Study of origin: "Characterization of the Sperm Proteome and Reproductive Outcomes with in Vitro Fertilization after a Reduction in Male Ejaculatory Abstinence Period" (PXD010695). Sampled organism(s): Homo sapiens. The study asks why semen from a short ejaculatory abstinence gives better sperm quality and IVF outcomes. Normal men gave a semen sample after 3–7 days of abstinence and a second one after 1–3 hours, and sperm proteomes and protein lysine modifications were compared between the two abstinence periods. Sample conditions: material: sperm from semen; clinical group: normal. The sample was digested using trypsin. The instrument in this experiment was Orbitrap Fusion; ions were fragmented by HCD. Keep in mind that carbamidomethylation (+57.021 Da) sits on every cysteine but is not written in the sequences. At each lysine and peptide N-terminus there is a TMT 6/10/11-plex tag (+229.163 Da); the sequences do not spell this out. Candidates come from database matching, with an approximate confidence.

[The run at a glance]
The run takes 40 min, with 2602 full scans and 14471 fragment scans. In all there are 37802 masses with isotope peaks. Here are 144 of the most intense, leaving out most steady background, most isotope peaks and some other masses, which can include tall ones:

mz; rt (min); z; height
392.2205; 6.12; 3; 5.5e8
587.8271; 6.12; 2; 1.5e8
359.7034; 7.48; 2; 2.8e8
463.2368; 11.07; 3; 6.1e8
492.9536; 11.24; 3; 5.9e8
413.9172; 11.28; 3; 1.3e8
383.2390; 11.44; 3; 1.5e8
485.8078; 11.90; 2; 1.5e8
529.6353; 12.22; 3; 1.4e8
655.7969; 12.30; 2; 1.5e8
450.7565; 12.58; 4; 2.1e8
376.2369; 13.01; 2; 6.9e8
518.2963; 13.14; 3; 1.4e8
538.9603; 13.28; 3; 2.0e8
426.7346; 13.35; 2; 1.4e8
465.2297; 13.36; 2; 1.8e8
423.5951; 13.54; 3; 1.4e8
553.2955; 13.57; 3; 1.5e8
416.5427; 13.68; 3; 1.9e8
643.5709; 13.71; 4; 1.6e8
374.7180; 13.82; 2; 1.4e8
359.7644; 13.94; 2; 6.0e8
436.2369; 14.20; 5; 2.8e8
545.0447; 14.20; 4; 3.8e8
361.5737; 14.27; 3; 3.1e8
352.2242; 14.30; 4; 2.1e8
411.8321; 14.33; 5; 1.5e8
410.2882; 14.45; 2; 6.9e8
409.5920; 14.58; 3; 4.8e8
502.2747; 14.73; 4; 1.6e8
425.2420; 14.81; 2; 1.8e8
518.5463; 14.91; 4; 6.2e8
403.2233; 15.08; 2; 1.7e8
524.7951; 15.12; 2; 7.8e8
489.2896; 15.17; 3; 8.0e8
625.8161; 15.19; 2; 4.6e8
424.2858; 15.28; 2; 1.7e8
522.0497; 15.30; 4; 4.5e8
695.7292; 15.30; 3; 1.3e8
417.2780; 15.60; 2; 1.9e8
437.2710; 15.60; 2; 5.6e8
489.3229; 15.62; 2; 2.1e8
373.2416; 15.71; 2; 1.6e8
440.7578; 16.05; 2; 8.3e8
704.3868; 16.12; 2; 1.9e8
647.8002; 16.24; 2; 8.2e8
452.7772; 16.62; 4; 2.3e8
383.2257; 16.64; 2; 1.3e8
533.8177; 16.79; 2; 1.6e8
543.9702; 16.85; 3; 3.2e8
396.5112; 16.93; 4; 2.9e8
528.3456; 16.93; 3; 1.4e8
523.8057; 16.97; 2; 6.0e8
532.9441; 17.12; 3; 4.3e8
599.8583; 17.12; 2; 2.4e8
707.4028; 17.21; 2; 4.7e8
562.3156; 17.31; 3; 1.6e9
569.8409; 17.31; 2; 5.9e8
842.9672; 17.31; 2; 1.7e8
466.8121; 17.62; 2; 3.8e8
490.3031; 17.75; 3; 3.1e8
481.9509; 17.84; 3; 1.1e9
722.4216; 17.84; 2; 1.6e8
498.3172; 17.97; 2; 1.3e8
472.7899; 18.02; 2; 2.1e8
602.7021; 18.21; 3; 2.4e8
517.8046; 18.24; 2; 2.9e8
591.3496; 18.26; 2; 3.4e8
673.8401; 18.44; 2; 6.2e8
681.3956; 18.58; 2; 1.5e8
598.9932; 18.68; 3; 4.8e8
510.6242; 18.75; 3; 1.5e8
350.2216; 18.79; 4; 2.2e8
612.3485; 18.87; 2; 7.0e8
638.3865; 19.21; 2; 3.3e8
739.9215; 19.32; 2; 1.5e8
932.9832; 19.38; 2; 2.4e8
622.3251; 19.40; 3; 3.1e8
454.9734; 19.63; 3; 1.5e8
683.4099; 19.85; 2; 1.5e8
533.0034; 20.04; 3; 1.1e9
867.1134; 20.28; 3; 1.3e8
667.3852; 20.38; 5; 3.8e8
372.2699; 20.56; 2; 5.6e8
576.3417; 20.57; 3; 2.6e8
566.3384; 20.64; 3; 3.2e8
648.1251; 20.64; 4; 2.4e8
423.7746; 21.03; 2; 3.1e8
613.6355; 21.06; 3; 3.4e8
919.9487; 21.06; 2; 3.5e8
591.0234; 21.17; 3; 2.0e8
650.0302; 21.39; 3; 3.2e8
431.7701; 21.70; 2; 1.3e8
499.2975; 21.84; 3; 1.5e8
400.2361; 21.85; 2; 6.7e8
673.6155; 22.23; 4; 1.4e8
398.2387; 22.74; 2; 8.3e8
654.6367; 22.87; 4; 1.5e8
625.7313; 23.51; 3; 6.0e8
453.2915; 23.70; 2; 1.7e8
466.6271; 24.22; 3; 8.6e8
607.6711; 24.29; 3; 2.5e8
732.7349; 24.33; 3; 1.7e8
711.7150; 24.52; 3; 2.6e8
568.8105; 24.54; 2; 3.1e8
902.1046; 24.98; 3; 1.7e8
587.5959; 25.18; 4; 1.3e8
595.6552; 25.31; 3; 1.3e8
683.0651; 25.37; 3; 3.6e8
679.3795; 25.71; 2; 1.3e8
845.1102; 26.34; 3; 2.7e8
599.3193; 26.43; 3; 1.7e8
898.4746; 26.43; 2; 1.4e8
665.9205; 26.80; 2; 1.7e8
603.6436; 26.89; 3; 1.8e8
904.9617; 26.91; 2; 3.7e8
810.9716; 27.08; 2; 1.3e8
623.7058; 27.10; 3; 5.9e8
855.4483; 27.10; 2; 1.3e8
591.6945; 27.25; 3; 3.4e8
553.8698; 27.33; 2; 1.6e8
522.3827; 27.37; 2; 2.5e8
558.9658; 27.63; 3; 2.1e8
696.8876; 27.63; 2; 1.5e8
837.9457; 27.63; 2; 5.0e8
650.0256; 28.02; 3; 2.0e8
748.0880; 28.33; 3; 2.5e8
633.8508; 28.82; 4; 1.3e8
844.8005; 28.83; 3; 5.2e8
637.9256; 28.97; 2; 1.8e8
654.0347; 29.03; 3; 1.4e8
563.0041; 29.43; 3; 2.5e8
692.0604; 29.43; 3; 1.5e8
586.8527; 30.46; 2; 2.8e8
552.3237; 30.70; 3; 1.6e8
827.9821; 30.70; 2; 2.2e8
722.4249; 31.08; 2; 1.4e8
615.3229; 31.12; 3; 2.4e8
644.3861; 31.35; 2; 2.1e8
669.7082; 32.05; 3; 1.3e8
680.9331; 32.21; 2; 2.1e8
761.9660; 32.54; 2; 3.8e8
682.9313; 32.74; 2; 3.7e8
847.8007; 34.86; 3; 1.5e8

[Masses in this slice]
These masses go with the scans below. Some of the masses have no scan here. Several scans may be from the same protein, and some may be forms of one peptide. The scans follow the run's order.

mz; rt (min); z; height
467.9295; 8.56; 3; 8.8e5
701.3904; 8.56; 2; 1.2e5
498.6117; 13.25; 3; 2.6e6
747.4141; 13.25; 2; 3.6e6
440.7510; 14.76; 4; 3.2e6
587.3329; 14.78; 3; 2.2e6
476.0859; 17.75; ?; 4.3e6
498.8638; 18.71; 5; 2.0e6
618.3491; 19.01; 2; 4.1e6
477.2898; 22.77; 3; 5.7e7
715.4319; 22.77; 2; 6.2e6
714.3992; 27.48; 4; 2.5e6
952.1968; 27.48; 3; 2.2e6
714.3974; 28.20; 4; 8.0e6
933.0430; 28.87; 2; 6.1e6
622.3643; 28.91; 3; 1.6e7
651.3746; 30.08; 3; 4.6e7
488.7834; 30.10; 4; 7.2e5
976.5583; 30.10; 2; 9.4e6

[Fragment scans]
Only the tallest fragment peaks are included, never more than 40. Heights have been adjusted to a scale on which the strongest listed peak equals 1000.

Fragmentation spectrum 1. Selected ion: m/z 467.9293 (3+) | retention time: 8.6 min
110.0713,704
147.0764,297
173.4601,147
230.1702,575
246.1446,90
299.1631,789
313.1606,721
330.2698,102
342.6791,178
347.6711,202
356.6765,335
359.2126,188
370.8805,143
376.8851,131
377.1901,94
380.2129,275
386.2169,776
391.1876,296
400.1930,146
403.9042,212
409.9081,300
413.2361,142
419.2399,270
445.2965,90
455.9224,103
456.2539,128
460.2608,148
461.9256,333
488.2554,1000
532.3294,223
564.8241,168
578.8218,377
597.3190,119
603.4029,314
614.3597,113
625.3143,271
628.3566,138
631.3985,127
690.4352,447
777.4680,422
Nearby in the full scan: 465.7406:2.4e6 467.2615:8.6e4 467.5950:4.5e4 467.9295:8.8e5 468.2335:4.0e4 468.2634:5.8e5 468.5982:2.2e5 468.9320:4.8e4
Peaks accounted for:
immonium H: 110.07
y1: 147.08
intact tag: 230.17
y2: 246.14
b3^2: 313.16
b4-H2O^2: 347.67
b4^2: 356.68
b1: 359.21
b5-H2O^2: 391.19
b5^2: 400.19
int(SK): 445.30
a2: 460.26
parent-H2O^3: 461.93
b2: 488.26
int(SSK): 532.33
b6^2: 578.82
a3: 597.32
y3: 603.40
b3: 625.31
b7^2: 628.36
int(SSKV): 631.40
y4: 690.44
y5: 777.47
ID: EEHSSKVQ, 99%

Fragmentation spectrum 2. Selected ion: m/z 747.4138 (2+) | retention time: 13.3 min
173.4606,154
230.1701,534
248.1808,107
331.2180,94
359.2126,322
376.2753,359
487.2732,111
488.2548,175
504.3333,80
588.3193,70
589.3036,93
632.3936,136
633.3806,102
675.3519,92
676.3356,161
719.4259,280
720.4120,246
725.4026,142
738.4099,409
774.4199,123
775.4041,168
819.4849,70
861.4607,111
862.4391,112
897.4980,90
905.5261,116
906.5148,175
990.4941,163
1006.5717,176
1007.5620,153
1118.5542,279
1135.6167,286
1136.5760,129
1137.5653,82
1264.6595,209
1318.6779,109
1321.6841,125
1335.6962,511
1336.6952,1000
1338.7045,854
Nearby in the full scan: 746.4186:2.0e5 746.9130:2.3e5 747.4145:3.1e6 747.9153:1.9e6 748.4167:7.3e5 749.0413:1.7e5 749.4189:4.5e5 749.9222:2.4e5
Peaks accounted for:
intact tag: 230.17
a1: 331.22
b1: 359.21
y1: 376.28
b2: 488.25
y2: 504.33
b3: 589.30
y4: 632.39
b4: 676.34
y5: 719.43
parent-H2O^2: 738.41
b5: 775.40
b6: 862.44
y7: 905.53
b8: 990.49
y8: 1006.57
b9: 1118.55
y9: 1135.62
ID: EQ[Deamidated]TSVSGAQK, 95%

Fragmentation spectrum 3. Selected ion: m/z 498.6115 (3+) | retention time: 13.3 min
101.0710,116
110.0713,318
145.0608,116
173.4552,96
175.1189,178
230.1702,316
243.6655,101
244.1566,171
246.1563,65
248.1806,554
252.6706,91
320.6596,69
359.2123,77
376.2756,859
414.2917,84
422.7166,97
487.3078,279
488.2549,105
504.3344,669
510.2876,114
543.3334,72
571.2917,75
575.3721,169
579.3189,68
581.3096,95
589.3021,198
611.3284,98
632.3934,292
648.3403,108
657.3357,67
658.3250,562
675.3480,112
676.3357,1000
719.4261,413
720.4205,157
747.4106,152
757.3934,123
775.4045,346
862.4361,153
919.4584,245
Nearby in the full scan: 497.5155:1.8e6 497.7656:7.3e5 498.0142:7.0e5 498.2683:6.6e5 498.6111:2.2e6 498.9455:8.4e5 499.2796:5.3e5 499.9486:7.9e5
Same neutral mass as scan 2, at another charge and at about the same time. Shared peaks include that scan's b3, b4, b5, b6, y1, y2, y4 and y5.
Peaks accounted for:
immonium Q: 101.07
int(SG): 145.06
intact tag: 230.17
y2-NH3^2: 244.16
y2^2: 252.67
b1: 359.21
y1: 376.28
y2-NH3: 487.31
b2: 488.25
y2: 504.33
b3-H2O: 571.29
y3: 575.37
b3: 589.30
y4: 632.39
a4: 648.34
b4-H2O: 658.33
b4: 676.34
y5: 719.43
parent^2: 747.41
b5-H2O: 757.39
b5: 775.40
b6: 862.44
b7: 919.46
ID: EQ[Deamidated]TSVSGAQK, 99%

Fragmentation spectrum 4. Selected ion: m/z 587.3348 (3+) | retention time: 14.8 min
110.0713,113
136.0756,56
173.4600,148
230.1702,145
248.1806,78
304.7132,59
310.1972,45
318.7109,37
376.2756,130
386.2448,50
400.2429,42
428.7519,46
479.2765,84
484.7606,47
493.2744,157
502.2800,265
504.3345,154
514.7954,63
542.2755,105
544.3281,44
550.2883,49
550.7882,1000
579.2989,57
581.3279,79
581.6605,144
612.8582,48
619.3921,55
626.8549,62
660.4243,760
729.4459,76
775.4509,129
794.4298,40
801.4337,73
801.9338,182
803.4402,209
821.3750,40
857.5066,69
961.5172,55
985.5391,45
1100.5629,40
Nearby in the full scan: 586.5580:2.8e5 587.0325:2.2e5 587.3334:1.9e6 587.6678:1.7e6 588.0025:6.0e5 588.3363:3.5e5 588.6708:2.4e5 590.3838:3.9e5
Peaks accounted for:
immonium H: 110.07
immonium Y: 136.08
intact tag: 230.17
b3-NH3^2: 310.20
b3^2: 318.71
y1: 376.28
b4^2: 400.24
b5^2: 428.75
b6-NH3^2: 484.76
b6^2: 493.27
y2: 504.33
b7-NH3^2: 542.28
b7^2: 550.79
b8^2: 579.30
parent-H2O^3: 581.33
parent-NH3^3: 581.66
b3-NH3: 619.39
y4: 660.42
y5: 775.45
y7: 961.52
b6: 985.54
b7: 1100.56
ID: RLHYGEN[Deamidated]GVQK, 99%

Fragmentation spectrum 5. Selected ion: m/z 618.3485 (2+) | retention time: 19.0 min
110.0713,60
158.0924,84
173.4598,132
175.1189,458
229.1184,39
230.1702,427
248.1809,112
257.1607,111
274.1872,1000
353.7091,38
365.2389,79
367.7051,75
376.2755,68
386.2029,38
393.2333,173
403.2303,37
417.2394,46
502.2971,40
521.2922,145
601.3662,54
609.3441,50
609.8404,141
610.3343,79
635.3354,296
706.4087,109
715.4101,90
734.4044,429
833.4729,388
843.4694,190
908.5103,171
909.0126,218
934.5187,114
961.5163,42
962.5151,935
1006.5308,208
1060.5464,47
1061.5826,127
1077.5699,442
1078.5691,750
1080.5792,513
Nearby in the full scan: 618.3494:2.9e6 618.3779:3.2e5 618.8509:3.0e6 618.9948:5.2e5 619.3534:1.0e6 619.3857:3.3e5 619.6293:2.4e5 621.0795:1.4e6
Peaks accounted for:
y1-NH3: 158.09
y1: 175.12
int(VE): 229.12
intact tag: 230.17
y2-NH3: 257.16
y2: 274.19
a1: 365.24
y3-NH3: 386.20
b1: 393.23
y3: 403.23
y4: 502.30
b2: 521.29
y5: 601.37
parent-H2O^2: 609.34
parent-NH3^2: 609.84
b3: 635.34
a4: 706.41
y6: 715.41
b4: 734.40
b5: 833.47
y7: 843.47
a6: 934.52
b6: 962.52
b7: 1061.58
ID: YQNVVEVR, 99%

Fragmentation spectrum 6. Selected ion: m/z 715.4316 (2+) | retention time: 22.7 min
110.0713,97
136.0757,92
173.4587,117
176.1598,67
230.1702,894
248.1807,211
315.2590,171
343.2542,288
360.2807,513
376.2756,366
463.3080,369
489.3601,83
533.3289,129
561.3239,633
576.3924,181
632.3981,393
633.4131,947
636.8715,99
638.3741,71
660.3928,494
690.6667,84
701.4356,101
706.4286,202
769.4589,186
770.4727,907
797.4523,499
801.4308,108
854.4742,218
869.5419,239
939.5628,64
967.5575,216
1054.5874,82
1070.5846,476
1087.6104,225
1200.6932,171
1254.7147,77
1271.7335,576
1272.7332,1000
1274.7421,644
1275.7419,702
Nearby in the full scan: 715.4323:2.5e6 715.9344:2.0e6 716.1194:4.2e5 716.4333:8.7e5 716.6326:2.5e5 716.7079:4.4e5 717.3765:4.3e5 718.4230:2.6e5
Peaks accounted for:
immonium H: 110.07
intact tag: 230.17
a1: 315.26
b1: 343.25
y1: 376.28
y2: 463.31
a2: 533.33
b2: 561.32
y3: 576.39
a3: 632.40
y4: 633.41
b3: 660.39
parent-H2O^2: 706.43
a4: 769.46
y5: 770.47
b4: 797.45
b5: 854.47
y6: 869.54
a6: 939.56
b6: 967.56
b7: 1054.59
y7-NH3: 1070.58
y7: 1087.61
ID: LW[Dioxidation]VHGLSK, 90%

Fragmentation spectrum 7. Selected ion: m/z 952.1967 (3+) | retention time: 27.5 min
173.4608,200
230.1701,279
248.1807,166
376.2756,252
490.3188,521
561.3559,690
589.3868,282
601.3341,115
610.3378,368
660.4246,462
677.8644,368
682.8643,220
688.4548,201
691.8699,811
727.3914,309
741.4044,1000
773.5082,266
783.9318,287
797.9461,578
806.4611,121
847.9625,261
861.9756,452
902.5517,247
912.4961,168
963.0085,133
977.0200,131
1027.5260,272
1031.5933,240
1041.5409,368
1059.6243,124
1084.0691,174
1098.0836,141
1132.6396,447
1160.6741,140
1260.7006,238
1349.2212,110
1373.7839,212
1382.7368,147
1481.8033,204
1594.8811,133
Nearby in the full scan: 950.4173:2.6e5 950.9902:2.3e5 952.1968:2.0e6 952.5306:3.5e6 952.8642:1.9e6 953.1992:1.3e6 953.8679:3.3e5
Peaks accounted for:
intact tag: 230.17
y1: 376.28
y2: 490.32
y3: 561.36
b8-H2O^2: 601.33
b8^2: 610.34
y4: 660.42
b9-H2O^2: 682.86
b9^2: 691.87
b10^2: 741.40
y5: 773.51
b11^2: 797.95
b12^2: 861.98
y6: 902.55
b13^2: 912.50
b14^2: 977.02
y7: 1031.59
b15^2: 1041.54
b16^2: 1098.08
b7: 1132.64
y9: 1260.70
y10: 1373.78
b9: 1382.74
b10: 1481.80
b11: 1594.88
ID: KQGGSQ[Deamidated]SSYVLQTEELVANK, 70%; or anything else, 30%

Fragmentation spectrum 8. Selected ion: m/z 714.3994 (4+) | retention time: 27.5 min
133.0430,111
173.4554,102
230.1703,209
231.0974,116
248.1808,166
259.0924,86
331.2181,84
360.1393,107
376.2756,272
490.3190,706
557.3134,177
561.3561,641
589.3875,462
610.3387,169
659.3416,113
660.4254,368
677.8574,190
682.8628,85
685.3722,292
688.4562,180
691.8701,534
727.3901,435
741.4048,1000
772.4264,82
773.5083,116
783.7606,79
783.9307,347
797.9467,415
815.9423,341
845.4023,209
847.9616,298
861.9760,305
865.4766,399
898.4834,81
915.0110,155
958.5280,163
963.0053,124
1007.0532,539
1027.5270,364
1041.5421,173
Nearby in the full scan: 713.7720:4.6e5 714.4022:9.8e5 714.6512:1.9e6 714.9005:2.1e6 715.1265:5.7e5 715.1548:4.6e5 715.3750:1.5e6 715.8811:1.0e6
Peaks accounted for:
intact tag: 230.17
int(TE): 231.10
int(EE): 259.09
int(TEE): 360.14
y1: 376.28
y2: 490.32
y3: 561.36
b8^2: 610.34
y4: 660.43
b9-H2O^2: 682.86
b9^2: 691.87
b10^2: 741.40
y5: 773.51
b11^2: 797.95
b12^2: 861.98
b15^2: 1041.54
ID: KQGGSQ[Deamidated]SSYVLQTEELVANK, 75%; or KQ[Deamidated]GGSQSSYVLQTEELVANK, 5%; or anything else, 20%
These differ only in where the modification sits.

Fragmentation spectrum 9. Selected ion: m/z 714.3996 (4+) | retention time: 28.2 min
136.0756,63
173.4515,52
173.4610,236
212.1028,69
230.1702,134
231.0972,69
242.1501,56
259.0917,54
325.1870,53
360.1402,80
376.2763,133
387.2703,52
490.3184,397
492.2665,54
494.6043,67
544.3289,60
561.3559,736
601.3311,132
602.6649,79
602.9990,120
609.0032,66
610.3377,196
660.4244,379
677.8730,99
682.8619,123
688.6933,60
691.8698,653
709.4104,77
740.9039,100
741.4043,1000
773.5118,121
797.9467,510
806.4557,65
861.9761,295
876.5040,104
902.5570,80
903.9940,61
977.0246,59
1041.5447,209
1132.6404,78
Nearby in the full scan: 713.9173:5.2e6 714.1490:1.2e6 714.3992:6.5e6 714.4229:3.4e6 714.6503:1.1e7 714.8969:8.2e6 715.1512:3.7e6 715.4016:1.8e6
Peaks accounted for:
immonium Y: 136.08
intact tag: 230.17
int(TE): 231.10
int(LQ): 242.15
int(EE): 259.09
int(TEE): 360.14
y1: 376.28
y2: 490.32
y3-NH3: 544.33
y3: 561.36
b8-H2O^2: 601.33
b8^2: 610.34
y4: 660.42
b9-H2O^2: 682.86
b9^2: 691.87
b10^2: 741.40
y5: 773.51
b11^2: 797.95
b12^2: 861.98
y6: 902.56
b13-NH3^2: 903.99
b14^2: 977.02
b15^2: 1041.54
b7: 1132.64
ID: KQGGSQ[Deamidated]SSYVLQTEELVANK, 75%; or anything else, 25%

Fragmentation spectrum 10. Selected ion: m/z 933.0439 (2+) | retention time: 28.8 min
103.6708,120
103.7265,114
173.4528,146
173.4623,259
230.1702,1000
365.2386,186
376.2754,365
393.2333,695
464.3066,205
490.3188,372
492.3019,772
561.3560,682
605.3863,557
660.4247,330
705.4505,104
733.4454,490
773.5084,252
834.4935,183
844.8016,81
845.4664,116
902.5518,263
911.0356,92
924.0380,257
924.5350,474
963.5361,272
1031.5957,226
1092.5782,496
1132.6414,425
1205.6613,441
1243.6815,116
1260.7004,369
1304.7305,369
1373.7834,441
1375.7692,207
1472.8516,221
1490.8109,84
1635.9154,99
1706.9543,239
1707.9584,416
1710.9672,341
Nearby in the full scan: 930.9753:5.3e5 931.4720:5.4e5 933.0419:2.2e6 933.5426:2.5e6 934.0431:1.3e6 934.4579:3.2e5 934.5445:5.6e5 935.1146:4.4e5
Peaks accounted for:
intact tag: 230.17
a1: 365.24
y1: 376.28
b1: 393.23
a2: 464.31
y2: 490.32
b2: 492.30
y3: 561.36
b3: 605.39
y4: 660.42
a4: 705.45
b4: 733.45
y5: 773.51
b5: 834.49
y6: 902.55
parent-H2O^2: 924.04
parent-NH3^2: 924.54
b6: 963.54
y7: 1031.60
b7: 1092.58
y8: 1132.64
b8: 1205.66
y9-NH3: 1243.68
y9: 1260.70
b9: 1304.73
y10: 1373.78
b10: 1375.77
y11: 1472.85
ID: YVLQTEELVANK, 99%

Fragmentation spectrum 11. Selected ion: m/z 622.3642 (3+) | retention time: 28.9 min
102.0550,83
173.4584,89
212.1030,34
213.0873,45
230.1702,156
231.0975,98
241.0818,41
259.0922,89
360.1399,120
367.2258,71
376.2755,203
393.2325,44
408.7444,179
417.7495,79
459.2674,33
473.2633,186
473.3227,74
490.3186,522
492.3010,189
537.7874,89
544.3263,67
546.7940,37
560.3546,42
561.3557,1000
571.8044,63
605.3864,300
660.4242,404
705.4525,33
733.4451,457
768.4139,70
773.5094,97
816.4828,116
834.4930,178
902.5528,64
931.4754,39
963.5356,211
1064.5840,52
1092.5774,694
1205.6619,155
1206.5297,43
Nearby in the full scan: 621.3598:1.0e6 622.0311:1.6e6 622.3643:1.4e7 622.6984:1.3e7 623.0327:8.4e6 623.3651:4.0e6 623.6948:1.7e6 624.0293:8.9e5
Same neutral mass as scan 10, in a different charge state and at about the same time. The peaks in common include that scan's b7, b8, y1, y2, y3, y4, y5 and y6.
Peaks accounted for:
immonium E: 102.06
int(TE-H2O): 213.09
intact tag: 230.17
int(TE): 231.10
int(EE-H2O): 241.08
int(EE): 259.09
int(TEE): 360.14
y1: 376.28
b1: 393.23
y2: 490.32
b2: 492.30
y3-NH3: 544.33
y3: 561.36
b3: 605.39
y4: 660.42
a4: 705.45
b4: 733.45
y5: 773.51
b5-H2O: 816.48
b5: 834.49
y6: 902.55
b6: 963.54
a7: 1064.58
b7: 1092.58
b8: 1205.66
ID: YVLQTEELVANK, 99%

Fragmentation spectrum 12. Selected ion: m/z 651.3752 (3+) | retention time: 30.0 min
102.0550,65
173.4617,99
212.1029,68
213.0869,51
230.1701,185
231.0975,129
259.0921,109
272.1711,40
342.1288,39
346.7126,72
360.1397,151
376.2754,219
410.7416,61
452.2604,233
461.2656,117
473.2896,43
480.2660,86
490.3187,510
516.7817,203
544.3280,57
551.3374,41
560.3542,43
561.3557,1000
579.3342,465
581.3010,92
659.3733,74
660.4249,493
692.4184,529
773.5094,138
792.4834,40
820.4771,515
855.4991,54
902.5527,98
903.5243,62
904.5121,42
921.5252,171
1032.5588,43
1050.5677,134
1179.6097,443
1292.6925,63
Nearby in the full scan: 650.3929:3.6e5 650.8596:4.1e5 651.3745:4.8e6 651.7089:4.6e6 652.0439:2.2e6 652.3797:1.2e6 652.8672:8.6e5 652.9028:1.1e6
Compared with scan 10, the neutral mass is about 87.03 Da heavier. Shared peaks include scan 10's y1, y2, y3, y4, y5 and y6. Shifted by that mass: scan 10's b1 to 480.27 (b2 here), b2 to 579.33 (b3 here), b3 to 692.42 (b4 here), b4 to 820.48 (b5 here), b5 to 921.53 (b6 here).
Peaks accounted for:
immonium E: 102.06
int(TE-H2O): 213.09
intact tag: 230.17
int(TE): 231.10
int(EE): 259.09
int(TEE-H2O): 342.13
int(TEE): 360.14
y1: 376.28
y2-NH3: 473.29
b2: 480.27
y2: 490.32
y3-NH3: 544.33
a3: 551.34
y3: 561.36
b3: 579.33
y4: 660.42
b4: 692.42
y5: 773.51
a5: 792.48
b5: 820.48
y6: 902.55
b6: 921.53
b7-H2O: 1032.56
b7: 1050.57
b8: 1179.61
b9: 1292.69
ID: SYVLQTEELVANK, 99%

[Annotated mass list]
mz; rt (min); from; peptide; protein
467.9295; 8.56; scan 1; EEHSSKVQ; SEMG1
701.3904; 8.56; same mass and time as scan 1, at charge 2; EEHSSKVQ; SEMG1
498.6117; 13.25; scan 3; EQ[Deamidated]TSVSGAQK; SEMG1
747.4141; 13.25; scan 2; EQ[Deamidated]TSVSGAQK; SEMG1
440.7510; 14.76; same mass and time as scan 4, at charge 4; RLHYGEN[Deamidated]GVQK; SEMG1
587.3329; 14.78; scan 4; RLHYGEN[Deamidated]GVQK; SEMG1
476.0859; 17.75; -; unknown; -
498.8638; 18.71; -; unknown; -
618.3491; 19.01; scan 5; YQNVVEVR; SEMG1
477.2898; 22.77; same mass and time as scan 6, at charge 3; LW[Dioxidation]VHGLSK; SEMG1 (or a close relative)
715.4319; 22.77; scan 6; LW[Dioxidation]VHGLSK; SEMG1 (or a close relative)
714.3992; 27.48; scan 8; KQGGSQ[Deamidated]SSYVLQTEELVANK (uncertain); SEMG1, if the peptide is right
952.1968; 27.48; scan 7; KQGGSQ[Deamidated]SSYVLQTEELVANK (uncertain); SEMG1, if the peptide is right
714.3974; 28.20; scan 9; KQGGSQ[Deamidated]SSYVLQTEELVANK (uncertain); SEMG1, if the peptide is right
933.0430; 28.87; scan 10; YVLQTEELVANK; SEMG1
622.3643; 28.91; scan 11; YVLQTEELVANK; SEMG1
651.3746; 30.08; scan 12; SYVLQTEELVANK; SEMG1
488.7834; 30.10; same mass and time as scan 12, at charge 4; SYVLQTEELVANK; SEMG1
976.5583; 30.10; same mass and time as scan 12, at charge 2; SYVLQTEELVANK; SEMG1

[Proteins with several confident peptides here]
- Scans 1, 2, 3, 4, 5, 6, 10, 11 and 12: 7 peptides of Semenogelin-1 (SEMG1, P04279). These scans cover residues 166-183, 193-205, 220-235 and 297-307 of its 462 residues. 1 of the peptides could also come from a close relative. Scans 7, 8 and 9 may belong here too.